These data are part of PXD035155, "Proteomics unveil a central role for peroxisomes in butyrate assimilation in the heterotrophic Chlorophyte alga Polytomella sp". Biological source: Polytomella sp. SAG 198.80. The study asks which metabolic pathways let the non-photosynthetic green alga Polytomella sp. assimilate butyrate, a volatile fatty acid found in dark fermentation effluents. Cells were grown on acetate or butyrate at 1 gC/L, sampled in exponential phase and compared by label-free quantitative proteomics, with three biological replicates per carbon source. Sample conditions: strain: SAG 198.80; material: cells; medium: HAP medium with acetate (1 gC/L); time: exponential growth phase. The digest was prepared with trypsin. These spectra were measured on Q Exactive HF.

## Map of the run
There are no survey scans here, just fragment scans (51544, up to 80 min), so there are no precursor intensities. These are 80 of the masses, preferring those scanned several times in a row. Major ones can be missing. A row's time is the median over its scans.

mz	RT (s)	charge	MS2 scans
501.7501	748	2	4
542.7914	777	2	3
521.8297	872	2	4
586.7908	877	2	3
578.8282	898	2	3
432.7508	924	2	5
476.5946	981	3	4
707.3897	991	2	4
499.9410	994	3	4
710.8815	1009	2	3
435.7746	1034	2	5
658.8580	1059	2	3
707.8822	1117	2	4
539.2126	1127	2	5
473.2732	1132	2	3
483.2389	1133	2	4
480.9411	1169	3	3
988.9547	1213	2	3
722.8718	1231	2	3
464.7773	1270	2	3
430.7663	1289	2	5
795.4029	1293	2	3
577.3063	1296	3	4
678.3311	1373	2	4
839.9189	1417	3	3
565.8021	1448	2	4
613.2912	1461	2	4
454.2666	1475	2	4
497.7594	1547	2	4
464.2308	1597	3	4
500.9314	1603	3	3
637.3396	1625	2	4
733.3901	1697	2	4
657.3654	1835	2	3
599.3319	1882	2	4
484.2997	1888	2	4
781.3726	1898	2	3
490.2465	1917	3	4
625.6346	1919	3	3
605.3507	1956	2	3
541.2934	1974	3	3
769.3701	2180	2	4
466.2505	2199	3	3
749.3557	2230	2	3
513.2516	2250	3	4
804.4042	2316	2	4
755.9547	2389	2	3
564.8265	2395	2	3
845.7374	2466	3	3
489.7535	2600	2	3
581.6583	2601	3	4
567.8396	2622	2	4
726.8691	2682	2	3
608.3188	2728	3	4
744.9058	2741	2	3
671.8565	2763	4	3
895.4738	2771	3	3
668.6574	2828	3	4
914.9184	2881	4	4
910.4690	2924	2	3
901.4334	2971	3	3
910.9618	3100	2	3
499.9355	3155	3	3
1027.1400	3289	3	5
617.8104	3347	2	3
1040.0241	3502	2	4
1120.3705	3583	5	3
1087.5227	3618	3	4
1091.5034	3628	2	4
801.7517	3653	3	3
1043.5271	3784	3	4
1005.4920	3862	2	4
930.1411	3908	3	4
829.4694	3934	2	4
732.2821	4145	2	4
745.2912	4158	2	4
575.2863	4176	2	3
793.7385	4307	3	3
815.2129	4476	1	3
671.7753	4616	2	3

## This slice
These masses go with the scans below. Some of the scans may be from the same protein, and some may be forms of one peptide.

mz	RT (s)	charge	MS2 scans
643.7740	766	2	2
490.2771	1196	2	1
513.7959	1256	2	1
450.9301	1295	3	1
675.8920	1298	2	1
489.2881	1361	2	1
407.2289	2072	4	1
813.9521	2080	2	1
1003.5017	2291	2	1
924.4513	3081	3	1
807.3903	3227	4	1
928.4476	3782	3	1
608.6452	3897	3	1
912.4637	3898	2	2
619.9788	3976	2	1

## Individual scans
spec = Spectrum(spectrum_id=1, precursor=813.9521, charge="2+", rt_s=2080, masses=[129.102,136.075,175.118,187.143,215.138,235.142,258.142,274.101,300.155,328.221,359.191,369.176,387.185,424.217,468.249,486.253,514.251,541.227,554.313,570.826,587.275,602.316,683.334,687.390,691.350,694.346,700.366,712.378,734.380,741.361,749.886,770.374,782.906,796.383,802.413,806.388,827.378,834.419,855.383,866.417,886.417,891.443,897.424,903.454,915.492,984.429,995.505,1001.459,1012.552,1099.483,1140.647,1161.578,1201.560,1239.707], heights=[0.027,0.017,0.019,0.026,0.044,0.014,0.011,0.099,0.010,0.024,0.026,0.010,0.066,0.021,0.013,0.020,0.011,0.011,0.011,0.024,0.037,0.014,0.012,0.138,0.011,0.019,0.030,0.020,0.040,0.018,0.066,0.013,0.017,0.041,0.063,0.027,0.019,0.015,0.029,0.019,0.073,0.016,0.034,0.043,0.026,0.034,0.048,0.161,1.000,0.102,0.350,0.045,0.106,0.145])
Sequences that fit:
#1 SDALVKPLDYLVHR at M+1 - 0.99
Protein: Uncharacterized protein (PPAR00522_LOCUS11348, A0A7S0UYM3, Polytomella parva)
Fragment matches: imm(Y) 136.075, y1 175.118, b3 274.101, DAL internal 300.155, a4 359.191, b4-H2O 369.176, b4 387.185, b5 486.253, y9++ 570.826, PLDYL internal 602.316, y5 687.390, y6 802.413, y7 915.492, y8 1012.552, y9 1140.647, y10 1239.707

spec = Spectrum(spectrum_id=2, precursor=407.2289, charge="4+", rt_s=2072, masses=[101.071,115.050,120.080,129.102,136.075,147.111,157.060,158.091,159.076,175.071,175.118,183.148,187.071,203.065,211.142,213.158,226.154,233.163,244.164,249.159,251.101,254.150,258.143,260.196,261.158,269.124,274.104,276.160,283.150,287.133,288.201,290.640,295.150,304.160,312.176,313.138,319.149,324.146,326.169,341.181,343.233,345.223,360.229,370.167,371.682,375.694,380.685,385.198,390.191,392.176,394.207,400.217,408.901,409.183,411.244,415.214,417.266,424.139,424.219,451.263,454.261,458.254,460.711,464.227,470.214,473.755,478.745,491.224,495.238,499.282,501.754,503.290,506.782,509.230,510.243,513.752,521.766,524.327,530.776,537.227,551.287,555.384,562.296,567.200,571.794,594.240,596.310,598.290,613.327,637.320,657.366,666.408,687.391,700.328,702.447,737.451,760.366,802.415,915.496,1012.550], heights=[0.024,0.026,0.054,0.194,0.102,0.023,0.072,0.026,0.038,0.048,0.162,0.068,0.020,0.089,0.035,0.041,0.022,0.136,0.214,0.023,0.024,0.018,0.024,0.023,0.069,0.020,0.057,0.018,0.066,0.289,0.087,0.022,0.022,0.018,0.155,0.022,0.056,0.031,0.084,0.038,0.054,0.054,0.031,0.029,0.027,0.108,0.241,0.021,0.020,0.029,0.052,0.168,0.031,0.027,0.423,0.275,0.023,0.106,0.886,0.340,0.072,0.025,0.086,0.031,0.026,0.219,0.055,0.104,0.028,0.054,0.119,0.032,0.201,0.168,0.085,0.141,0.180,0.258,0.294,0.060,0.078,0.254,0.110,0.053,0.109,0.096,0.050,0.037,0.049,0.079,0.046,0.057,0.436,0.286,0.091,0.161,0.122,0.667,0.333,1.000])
Sequences that fit:
#1 SDALVKPLDYLVHR - 0.99
Protein: Uncharacterized protein (PPAR00522_LOCUS11348, A0A7S0UYM3, Polytomella parva)
Fragment matches: imm(Y) 136.075, y1-NH3 158.091, a2 175.071, y1 175.118, b2 203.065, y4-NH3++ 254.150, b3 274.104, y2-NH3 295.150, y2 312.176, PLD internal 326.169, y3 411.244, KPLD internal 454.261, y7++ 458.254, y8++ 506.782, y4 524.327, y5 687.391, y6 802.415, y7 915.496, y8 1012.550

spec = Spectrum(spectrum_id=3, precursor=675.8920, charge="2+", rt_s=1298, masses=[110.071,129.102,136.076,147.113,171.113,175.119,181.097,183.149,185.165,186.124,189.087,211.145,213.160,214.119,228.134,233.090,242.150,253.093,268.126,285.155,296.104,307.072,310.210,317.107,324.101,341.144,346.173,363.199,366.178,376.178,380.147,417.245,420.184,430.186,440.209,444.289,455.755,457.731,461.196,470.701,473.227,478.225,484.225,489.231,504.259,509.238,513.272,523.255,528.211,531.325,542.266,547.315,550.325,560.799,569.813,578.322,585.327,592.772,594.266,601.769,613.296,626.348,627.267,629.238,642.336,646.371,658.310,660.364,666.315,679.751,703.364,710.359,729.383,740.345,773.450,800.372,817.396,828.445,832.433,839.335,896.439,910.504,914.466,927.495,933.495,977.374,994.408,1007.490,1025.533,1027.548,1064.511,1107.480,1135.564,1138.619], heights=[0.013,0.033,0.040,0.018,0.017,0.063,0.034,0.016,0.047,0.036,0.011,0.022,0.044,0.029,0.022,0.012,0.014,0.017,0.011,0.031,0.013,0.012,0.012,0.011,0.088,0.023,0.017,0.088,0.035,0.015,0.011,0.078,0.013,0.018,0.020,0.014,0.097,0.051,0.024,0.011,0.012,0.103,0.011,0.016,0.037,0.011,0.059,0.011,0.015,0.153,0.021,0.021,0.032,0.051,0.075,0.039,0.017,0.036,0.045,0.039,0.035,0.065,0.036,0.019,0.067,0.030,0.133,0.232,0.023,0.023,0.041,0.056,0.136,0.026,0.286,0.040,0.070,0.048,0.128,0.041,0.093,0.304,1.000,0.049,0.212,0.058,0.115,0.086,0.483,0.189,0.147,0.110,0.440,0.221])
Sequences that fit:
#1 VLIDHIKDLER - 0.99
Protein: Clathrin heavy chain (PPAR00522_LOCUS12783, A0A7S0V4E8, Polytomella parva)
Fragment matches: imm(H) 110.071, y1 175.119, a2 185.165, b2 213.160, IDH internal 366.178, y3 417.245, y7++ 455.755, y8-H2O++ 504.259, y8++ 513.272, y9-H2O++ 560.799, y9++ 569.813, b5 578.322, y10++ 626.348, y5 660.364, y6 773.450, y7 910.504, y8 1025.533, y9 1138.619

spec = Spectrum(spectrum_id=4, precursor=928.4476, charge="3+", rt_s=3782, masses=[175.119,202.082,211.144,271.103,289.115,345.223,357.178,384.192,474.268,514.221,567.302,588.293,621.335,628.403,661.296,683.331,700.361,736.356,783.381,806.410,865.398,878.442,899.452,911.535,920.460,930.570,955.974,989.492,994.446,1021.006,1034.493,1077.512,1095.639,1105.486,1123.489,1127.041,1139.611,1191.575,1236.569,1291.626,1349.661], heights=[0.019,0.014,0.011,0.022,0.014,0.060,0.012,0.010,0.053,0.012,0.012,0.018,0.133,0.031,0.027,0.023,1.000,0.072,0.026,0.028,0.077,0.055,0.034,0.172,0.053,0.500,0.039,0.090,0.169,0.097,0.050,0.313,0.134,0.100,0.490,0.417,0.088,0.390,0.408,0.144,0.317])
Sequences that fit: unassigned

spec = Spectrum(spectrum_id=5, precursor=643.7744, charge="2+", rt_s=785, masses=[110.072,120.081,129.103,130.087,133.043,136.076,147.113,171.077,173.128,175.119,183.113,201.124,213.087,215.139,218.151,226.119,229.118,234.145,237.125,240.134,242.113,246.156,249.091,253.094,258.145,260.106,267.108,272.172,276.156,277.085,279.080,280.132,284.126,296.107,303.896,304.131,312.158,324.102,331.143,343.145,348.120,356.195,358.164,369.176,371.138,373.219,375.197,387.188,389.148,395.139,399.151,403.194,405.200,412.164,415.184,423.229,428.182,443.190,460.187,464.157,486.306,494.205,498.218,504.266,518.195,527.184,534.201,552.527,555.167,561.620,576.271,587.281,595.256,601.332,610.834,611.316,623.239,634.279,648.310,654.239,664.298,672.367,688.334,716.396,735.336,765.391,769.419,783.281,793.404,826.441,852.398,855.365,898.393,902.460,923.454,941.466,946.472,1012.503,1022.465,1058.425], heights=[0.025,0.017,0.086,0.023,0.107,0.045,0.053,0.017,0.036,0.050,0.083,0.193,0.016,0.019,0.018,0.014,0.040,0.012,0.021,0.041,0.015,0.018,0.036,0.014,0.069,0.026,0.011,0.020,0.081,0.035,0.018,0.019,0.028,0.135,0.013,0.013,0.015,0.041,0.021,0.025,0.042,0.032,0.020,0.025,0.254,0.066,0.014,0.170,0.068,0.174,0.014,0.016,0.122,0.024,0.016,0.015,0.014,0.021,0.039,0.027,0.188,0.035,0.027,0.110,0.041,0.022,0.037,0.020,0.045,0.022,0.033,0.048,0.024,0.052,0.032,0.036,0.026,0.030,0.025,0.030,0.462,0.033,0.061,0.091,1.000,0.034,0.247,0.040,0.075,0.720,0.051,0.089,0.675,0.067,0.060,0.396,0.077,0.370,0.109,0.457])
Sequences that fit:
#1 EVC(+57.02)YAC(+57.02)VEEK - 0.99
Protein: Clathrin heavy chain (PPAR00522_LOCUS12783, A0A7S0V4E8, Polytomella parva)
Fragment matches: y1-H2O 129.103, y1-NH3 130.087, imm(C(cam)) 133.043, imm(Y) 136.076, y1 147.113, a2 201.124, b2 229.118, y2-H2O 258.145, VC(+57.02) internal 260.106, y2 276.156, C(+57.02)Y-CO internal 296.107, C(+57.02)Y internal 324.102, AC(+57.02)V internal 331.143, b3-H2O 371.138, y3-H2O 387.188, b3 389.148, C(+57.02)YA internal 395.139, y3 405.200, AC(+57.02)VE internal 460.187, VC(+57.02)YA internal 494.205, y4 504.266, C(+57.02)VEE internal 518.195, b4-H2O 534.201, C(+57.02)YAC(+57.02) internal 555.167, y5 664.298, y6 735.336, b6 783.281, y7 898.393, y8 1058.425

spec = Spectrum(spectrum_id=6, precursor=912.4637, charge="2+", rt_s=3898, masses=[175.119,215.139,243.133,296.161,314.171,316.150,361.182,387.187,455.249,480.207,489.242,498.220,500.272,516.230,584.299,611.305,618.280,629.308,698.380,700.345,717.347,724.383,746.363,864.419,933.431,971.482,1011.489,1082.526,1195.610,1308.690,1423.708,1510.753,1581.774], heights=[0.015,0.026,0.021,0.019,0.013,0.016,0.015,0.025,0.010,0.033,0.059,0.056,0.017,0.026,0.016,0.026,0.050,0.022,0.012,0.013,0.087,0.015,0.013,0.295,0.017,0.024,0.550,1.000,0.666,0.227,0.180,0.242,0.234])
Sequences that fit:
#1 ELASDLLAFFVEQGER - 0.99
Protein: Clathrin heavy chain (PPAR00522_LOCUS12783, A0A7S0V4E8, Polytomella parva)
Fragment matches: y1 175.119, a2 215.139, b2 243.133, b3-H2O 296.161, b3 314.171, SDL internal 316.150, y3 361.182, LASD internal 387.187, y4 489.242, b5-H2O 498.220, b5 516.230, b6-H2O 611.305, y5 618.280, b6 629.308, y6 717.347, b7-H2O 724.383, y7 864.419, y8 1011.489, y9 1082.526, y10 1195.610, y11 1308.690, y12 1423.708, y13 1510.753, y14 1581.774

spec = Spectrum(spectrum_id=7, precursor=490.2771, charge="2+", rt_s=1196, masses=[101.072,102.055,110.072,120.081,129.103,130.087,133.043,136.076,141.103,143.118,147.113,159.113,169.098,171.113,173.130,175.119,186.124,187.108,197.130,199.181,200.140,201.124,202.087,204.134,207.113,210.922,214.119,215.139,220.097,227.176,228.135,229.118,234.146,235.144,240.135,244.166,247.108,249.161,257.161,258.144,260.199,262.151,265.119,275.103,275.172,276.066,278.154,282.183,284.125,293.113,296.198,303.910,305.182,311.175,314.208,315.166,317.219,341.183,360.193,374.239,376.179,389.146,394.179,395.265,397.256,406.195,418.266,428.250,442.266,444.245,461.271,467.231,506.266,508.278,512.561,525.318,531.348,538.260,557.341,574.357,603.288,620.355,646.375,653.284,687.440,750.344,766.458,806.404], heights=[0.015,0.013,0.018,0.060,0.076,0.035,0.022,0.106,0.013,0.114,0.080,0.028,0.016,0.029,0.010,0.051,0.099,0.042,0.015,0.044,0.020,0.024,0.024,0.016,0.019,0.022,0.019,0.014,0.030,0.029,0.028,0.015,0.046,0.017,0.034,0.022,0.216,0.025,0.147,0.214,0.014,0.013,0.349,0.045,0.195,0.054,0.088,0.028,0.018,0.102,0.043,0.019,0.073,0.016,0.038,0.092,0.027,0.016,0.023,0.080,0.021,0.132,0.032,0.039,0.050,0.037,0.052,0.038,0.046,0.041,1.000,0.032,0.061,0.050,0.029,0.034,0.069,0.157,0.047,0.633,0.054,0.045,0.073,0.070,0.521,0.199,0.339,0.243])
Sequences that fit:
#1 EYLISVQK - 0.99
Protein: Clathrin heavy chain (PPAR00522_LOCUS12783, A0A7S0V4E8, Polytomella parva)
Fragment matches: imm(Q) 101.072, a1 102.055, y1-H2O 129.103, y1-NH3 130.087, imm(Y) 136.076, y1 147.113, SV-CO internal 159.113, SV-H2O internal 169.098, IS-CO internal 173.130, SV internal 187.108, LI-CO internal 199.181, VQ-CO internal 200.140, IS internal 201.124, LI internal 227.176, VQ internal 228.135, y2-H2O 257.161, y2-NH3 258.144, a2 265.119, b2-H2O 275.103, y2 275.172, b2 293.113, LIS-H2O internal 296.198, LIS internal 314.208, SVQ internal 315.166, y3 374.239, b3 406.195, ISVQ internal 428.250, y4-NH3 444.245, y4 461.271, y5 574.357, y6 687.440

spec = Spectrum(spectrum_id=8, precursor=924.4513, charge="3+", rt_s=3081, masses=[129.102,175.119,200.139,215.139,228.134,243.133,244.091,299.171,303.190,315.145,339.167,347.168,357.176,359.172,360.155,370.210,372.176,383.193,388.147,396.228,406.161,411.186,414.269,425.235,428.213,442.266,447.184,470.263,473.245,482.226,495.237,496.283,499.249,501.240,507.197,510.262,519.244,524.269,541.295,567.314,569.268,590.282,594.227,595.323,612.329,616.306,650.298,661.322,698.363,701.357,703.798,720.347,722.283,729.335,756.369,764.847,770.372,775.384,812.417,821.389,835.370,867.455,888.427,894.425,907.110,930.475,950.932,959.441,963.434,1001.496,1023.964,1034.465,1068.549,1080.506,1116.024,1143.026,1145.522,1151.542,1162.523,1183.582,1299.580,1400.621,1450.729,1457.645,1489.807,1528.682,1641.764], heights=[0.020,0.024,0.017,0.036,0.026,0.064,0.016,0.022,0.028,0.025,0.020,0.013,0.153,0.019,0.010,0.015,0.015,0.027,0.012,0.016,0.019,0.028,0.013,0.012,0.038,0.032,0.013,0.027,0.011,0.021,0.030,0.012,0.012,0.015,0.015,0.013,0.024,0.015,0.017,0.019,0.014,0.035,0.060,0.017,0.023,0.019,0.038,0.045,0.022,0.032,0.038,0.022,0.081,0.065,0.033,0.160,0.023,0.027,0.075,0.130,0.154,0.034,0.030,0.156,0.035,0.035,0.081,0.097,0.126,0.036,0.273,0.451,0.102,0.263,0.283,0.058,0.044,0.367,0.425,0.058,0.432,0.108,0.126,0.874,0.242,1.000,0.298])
Sequences that fit:
#1 IENLAALEEFIAGTHQAQLQSC(+57.02)GDR - 0.99
Protein: Clathrin heavy chain (PPAR00522_LOCUS12783, A0A7S0V4E8, Polytomella parva)
Fragment matches: y1 175.119, NL-CO internal 200.139, a2 215.139, NL internal 228.134, b2 243.133, EN internal 244.091, NLA internal 299.171, b3-H2O 339.167, y3 347.168, b3 357.176, QLQ internal 370.210, LEE internal 372.176, EEF-H2O internal 388.147, EEF internal 406.161, ENLA internal 428.213, a4 442.266, b4 470.263, y4 507.197, LEEF internal 519.244, b5-NH3 524.269, b5 541.295, y5 594.227, b6 612.329, y11++ 650.298, y6 722.283, y13++ 729.335, y14++ 764.847, y15++ 821.389, y7 835.370, y17-NH3++ 950.932, y17++ 959.441, y8 963.434, y18++ 1023.964, y9 1034.465, y19++ 1080.506, y20++ 1116.024, y21-NH3++ 1143.026, y21++ 1151.542, y10 1162.523, y11 1299.580, y12 1400.621, y13 1457.645, y14 1528.682, y15 1641.764

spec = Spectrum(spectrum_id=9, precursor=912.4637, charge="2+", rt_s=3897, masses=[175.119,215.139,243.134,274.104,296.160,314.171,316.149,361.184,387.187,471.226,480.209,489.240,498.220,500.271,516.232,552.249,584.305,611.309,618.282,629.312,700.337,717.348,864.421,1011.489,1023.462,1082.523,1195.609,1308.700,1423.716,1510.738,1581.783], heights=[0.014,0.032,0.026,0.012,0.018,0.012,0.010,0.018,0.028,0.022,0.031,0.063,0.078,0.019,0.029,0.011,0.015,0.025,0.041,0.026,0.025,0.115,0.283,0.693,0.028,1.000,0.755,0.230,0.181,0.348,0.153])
Same precursor as scan 6 and at about the same time. The peaks in common include scan 6's y7, y8, y9, y10, y11, y12, y13 and y14.
Sequences that fit:
#1 ELASDLLAFFVEQGER - 0.99
Protein: Clathrin heavy chain (PPAR00522_LOCUS12783, A0A7S0V4E8, Polytomella parva)
Fragment matches: y1 175.119, a2 215.139, b2 243.134, ASD internal 274.104, b3-H2O 296.160, b3 314.171, SDL internal 316.149, y3 361.184, LASD internal 387.187, y4-H2O 471.226, y4 489.240, b5-H2O 498.220, b5 516.232, b6-H2O 611.309, y5 618.282, b6 629.312, y6 717.348, y7 864.421, y8 1011.489, y9 1082.523, y10 1195.609, y11 1308.700, y12 1423.716, y13 1510.738, y14 1581.783

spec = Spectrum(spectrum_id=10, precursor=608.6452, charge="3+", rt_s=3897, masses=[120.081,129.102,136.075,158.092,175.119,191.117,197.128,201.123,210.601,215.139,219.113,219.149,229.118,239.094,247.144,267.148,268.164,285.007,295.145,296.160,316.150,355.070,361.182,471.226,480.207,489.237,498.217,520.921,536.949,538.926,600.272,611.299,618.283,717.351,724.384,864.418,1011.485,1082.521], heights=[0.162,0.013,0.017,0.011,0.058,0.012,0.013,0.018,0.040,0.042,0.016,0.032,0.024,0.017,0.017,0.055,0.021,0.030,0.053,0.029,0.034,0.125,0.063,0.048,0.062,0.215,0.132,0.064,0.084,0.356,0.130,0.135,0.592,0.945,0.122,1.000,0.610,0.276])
Same neutral mass as scan 6, at another charge and at about the same time. Shared peaks include scan 6's y1, y3, y4, y5, y6, y7, y8 and y9.
Sequences that fit:
#1 ELASDLLAFFVEQGER - 0.99
Protein: Clathrin heavy chain (PPAR00522_LOCUS12783, A0A7S0V4E8, Polytomella parva)
Fragment matches: imm(F) 120.081, y1-NH3 158.092, y1 175.119, AF-CO internal 191.117, DL-CO internal 201.123, a2 215.139, AF internal 219.113, FV-CO internal 219.149, DL internal 229.118, FV internal 247.144, FF-CO internal 267.148, FF internal 295.145, b3-H2O 296.160, SDL internal 316.150, y3 361.182, y4-H2O 471.226, y4 489.237, b5-H2O 498.217, y5-H2O 600.272, b6-H2O 611.299, y5 618.283, y6 717.351, b7-H2O 724.384, y7 864.418, y8 1011.485, y9 1082.521

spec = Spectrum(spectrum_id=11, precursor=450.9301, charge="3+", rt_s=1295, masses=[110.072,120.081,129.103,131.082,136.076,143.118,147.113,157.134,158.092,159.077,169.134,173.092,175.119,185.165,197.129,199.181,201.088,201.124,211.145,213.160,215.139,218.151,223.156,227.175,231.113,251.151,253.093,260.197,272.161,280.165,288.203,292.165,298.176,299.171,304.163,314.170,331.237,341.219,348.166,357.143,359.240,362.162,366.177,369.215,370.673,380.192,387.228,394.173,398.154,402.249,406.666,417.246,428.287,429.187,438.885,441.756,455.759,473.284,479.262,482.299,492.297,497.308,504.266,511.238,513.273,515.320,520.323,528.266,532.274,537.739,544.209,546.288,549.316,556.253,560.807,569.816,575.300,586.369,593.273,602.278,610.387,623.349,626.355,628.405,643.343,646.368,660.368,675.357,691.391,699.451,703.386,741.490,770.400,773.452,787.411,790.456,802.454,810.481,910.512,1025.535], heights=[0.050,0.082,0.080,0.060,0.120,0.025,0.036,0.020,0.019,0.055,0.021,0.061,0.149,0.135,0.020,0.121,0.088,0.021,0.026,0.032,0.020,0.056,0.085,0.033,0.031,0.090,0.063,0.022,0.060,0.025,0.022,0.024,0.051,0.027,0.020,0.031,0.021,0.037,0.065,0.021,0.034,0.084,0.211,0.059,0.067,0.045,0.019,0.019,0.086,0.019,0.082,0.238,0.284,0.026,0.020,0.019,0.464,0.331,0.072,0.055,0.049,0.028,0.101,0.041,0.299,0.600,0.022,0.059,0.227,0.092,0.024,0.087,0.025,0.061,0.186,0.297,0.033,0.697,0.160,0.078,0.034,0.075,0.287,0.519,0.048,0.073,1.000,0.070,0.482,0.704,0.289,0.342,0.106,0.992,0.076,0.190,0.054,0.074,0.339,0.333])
The same neutral mass as scan 3, at another charge and at about the same time. Recurring here: scan 3's y5, y6, y7, y7++, y8, y8++, y9++ and y10++.
Sequences that fit:
#1 VLIDHIKDLER - 0.99
Protein: Clathrin heavy chain (PPAR00522_LOCUS12783, A0A7S0V4E8, Polytomella parva)
Fragment matches: imm(H) 110.072, y1-NH3 158.092, y1 175.119, a2 185.165, b2 213.160, y2 304.163, IDH internal 366.177, y6++ 387.228, y3 417.246, y7++ 455.759, LIDH internal 479.262, y8-H2O++ 504.266, y8++ 513.273, y4 532.274, y9-H2O++ 560.807, y9++ 569.816, y10++ 626.355, y5-NH3 643.343, y5 660.368, y6 773.452, y7 910.512, y8 1025.535

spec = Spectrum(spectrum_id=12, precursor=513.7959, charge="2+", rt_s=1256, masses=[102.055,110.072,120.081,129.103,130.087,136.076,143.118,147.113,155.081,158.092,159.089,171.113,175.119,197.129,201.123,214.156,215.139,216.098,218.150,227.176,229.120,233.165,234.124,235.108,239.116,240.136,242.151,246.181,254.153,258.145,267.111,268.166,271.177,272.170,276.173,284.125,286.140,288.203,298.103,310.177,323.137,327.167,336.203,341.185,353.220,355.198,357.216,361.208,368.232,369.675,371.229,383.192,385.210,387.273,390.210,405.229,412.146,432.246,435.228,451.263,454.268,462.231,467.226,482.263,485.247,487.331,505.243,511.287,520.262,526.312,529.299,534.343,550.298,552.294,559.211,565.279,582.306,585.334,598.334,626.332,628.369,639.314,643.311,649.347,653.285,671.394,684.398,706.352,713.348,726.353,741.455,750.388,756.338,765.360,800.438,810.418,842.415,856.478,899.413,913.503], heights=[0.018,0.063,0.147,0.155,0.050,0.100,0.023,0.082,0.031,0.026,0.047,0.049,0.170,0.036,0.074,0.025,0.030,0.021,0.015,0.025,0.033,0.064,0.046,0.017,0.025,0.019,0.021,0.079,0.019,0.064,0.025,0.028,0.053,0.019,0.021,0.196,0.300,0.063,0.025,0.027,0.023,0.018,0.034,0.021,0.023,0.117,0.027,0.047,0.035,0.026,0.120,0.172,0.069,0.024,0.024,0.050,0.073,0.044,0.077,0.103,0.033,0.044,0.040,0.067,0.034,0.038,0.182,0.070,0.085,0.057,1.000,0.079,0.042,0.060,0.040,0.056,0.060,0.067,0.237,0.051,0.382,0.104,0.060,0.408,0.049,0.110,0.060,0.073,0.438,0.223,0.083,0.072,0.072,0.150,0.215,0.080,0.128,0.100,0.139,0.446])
Sequences that fit:
#1 LGDIVPADVK - 0.99
Protein: Plasma membrane ATPase (PPAR00522_LOCUS13731, A0A7S0V2Q9, Polytomella parva)
Fragment matches: y1-H2O 129.103, y1-NH3 130.087, a2 143.118, y1 147.113, b2 171.113, y2 246.181, a3 258.145, VPA internal 268.166, PAD internal 284.125, b3 286.140, y3 361.208, y7++ 371.229, VPAD internal 383.192, GDIV internal 385.210, y4 432.246, y5-H2O 511.287, y5 529.299, y6 628.369, y7 741.455, y8 856.478, y9 913.503

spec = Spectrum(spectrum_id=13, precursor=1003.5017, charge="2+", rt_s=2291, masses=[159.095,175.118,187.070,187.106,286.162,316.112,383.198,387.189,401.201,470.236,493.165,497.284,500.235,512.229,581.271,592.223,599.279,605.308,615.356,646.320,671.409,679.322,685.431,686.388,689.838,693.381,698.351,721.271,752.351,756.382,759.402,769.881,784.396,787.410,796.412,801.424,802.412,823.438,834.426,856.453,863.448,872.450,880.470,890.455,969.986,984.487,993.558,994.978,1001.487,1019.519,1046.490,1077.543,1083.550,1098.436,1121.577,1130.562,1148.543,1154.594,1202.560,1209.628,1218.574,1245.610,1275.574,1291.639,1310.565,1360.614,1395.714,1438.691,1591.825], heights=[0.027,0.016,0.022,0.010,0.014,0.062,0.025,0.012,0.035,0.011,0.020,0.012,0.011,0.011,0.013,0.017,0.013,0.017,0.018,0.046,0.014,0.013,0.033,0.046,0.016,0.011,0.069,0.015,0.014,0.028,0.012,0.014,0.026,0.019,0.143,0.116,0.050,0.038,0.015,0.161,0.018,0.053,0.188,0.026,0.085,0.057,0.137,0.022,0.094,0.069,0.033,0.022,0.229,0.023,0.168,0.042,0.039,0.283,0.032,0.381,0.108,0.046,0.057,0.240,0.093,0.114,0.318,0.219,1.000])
Sequences that fit:
#1 ADEVPVWSELGHAQLAAGR - 0.99
Protein: Clathrin heavy chain (PPAR00522_LOCUS12783, A0A7S0V4E8, Polytomella parva)
Fragment matches: imm(W) 159.095, y1 175.118, b2 187.070, b3 316.112, PVWS internal 470.236, y10++ 497.284, b5 512.229, PVWSE internal 599.279, y12++ 605.308, y6 615.356, y7 686.388, y13-NH3++ 689.838, y13++ 698.351, y15-H2O++ 787.410, y15++ 796.412, y8 823.438, y9-NH3 863.448, y9 880.470, y10 993.558, p-NH3++ 994.978, y12 1209.628, y13 1395.714, y15 1591.825

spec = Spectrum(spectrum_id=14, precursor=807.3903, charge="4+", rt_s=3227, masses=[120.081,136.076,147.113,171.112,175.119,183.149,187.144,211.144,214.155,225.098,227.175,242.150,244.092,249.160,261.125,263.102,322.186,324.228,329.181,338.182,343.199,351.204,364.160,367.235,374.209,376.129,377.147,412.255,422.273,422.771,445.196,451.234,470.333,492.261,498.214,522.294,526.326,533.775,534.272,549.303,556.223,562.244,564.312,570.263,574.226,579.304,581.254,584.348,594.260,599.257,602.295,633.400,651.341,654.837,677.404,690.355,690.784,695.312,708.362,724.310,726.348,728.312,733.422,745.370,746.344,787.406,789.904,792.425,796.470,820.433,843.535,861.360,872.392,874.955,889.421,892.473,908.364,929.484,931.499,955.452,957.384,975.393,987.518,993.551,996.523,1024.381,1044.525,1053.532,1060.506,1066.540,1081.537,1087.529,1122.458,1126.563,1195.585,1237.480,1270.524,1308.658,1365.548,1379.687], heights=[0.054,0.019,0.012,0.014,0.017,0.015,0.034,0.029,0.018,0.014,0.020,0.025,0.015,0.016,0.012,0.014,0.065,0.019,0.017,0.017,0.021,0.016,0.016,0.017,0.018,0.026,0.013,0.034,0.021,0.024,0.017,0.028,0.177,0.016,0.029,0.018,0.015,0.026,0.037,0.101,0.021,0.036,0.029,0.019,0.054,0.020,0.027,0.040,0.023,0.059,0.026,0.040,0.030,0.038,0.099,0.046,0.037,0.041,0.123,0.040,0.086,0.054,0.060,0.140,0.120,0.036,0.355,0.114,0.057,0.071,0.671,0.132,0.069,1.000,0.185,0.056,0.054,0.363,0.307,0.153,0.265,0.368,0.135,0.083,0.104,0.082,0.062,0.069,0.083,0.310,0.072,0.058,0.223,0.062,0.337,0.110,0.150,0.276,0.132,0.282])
Sequences that fit:
#1 HSIC(+57.02)TFDNFDQLGLAQALEHHDLLEFR - 0.99
Protein: Clathrin heavy chain (PPAR00522_LOCUS12783, A0A7S0V4E8, Polytomella parva)
Fragment matches: imm(F) 120.081, LG internal 171.112, y1 175.119, QL-CO internal 214.155, b2 225.098, QL internal 242.150, DQ internal 244.092, FD internal 263.102, y2 322.186, b3 338.182, FDN internal 377.147, y3 451.234, b4 498.214, y8++ 533.775, y4 564.312, b5-H2O 581.254, b5 599.257, y10++ 654.837, y5 677.404, y11++ 690.355, b6-H2O 728.312, y12-H2O++ 745.370, y13++ 789.904, y6 792.425, b7 861.360, y15++ 874.955, y7 929.484, y16++ 931.499, b8-H2O 957.384, b8 975.393, y18-NH3++ 1044.525, y8 1066.540, b9 1122.458, y19++ 1126.563, y9 1195.585, b10 1237.480, y10 1308.658, b11 1365.548, y11 1379.687
Likely co-fragmented peptide: LLANPGC(+57.02)YPTC(+57.02)SQLPLYPLLK, 3+, precursor 806.75. Ions: y1 147.113, b2 227.175, b4 412.255, y4 470.333, y7 843.535, b8 889.421, b10 1087.529

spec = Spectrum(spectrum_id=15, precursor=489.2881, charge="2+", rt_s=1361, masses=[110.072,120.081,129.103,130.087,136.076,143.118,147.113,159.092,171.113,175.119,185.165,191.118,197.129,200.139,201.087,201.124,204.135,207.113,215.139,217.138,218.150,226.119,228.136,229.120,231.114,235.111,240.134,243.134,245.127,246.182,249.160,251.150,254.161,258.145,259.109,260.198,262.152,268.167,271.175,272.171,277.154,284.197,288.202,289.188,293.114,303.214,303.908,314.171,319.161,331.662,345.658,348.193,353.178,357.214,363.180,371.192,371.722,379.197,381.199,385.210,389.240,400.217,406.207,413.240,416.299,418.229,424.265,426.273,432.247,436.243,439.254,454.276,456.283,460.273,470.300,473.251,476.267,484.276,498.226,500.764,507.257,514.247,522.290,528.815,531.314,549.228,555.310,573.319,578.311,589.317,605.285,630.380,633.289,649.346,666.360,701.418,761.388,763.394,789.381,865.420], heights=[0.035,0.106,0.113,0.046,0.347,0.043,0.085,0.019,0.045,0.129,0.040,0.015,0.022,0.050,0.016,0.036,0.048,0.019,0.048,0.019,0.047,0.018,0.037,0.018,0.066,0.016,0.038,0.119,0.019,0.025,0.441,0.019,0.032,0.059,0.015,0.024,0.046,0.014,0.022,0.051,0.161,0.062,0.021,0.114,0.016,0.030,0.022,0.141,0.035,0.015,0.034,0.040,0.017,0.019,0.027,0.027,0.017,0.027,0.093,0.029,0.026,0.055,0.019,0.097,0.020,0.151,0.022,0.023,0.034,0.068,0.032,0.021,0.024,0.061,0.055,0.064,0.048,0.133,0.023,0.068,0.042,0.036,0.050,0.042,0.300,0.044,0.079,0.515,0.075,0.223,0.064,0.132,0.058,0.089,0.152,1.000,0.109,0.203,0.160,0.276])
Sequences that fit:
#1 YLAVIEAAK - 0.99
Protein: Clathrin heavy chain (PPAR00522_LOCUS12783, A0A7S0V4E8, Polytomella parva)
Fragment matches: y1-H2O 129.103, y1-NH3 130.087, imm(Y) 136.076, y1 147.113, y2-H2O 200.139, y2-NH3 201.124, y2 218.150, a2 249.160, y3-H2O 271.175, b2 277.154, LAV internal 284.197, y3 289.188, IEA internal 314.171, b3 348.193, IEAA internal 385.210, y4-H2O 400.217, AVIE internal 413.240, y4 418.229, y5 531.314, y6 630.380, y7 701.418

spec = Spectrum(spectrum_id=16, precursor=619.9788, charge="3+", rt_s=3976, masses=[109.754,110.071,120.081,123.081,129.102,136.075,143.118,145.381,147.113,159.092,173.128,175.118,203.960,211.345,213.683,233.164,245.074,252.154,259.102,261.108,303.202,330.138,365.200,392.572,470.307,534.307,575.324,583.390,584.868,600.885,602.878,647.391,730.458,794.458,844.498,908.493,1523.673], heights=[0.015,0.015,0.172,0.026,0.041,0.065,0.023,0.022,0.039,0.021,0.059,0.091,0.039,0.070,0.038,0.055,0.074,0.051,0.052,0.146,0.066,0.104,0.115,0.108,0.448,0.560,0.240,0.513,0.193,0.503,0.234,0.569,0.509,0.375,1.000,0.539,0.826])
Sequences that fit:
#1 SGNAYDELVNFLLM(+15.99)VR at M+1 - 0.90
Protein: Clathrin heavy chain (PPAR00522_LOCUS12783, A0A7S0V4E8, Polytomella parva)
Fragment matches: imm(F) 120.081, imm(Y) 136.075, y1 175.118, b3 259.102, b4 330.138, y4-CH4SO 470.307, y4 534.307, y5-CH4SO 583.390, y5 647.391, y6-CH4SO 730.458, y6 794.458, y7-CH4SO 844.498, y7 908.493

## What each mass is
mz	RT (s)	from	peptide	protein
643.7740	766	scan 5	EVC(+57.02)YAC(+57.02)VEEK	Clathrin heavy chain (A0A7S0V4E8)
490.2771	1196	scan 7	EYLISVQK	Clathrin heavy chain (A0A7S0V4E8)
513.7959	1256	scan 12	LGDIVPADVK	Plasma membrane ATPase (A0A7S0V2Q9)
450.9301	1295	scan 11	VLIDHIKDLER	Clathrin heavy chain (A0A7S0V4E8)
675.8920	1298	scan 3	VLIDHIKDLER	Clathrin heavy chain (A0A7S0V4E8)
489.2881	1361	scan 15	YLAVIEAAK	Clathrin heavy chain (A0A7S0V4E8)
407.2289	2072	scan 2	SDALVKPLDYLVHR	Uncharacterized protein (A0A7S0UYM3)
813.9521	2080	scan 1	SDALVKPLDYLVHR at M+1	Uncharacterized protein (A0A7S0UYM3)
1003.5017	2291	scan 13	ADEVPVWSELGHAQLAAGR	Clathrin heavy chain (A0A7S0V4E8)
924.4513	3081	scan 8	IENLAALEEFIAGTHQAQLQSC(+57.02)GDR	Clathrin heavy chain (A0A7S0V4E8)
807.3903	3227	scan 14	HSIC(+57.02)TFDNFDQLGLAQALEHHDLLEFR	Clathrin heavy chain (A0A7S0V4E8)
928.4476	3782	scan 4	unknown	-
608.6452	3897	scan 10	ELASDLLAFFVEQGER	Clathrin heavy chain (A0A7S0V4E8)
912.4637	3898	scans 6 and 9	ELASDLLAFFVEQGER	Clathrin heavy chain (A0A7S0V4E8)
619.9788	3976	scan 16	SGNAYDELVNFLLM(+15.99)VR at M+1	Clathrin heavy chain (A0A7S0V4E8)

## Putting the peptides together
- Scans 3, 5, 6, 7, 8, 9, 10, 11, 13, 14, 15 and 16: 9 peptides of Clathrin heavy chain (PPAR00522_LOCUS12783, A0A7S0V4E8, Polytomella parva). These scans cover residues 1090-1100, 1108-1126, 1143-1167, 1186-1210, 1261-1270, 1456-1463, 1488-1514 and 1554-1569 of its 1679 residues.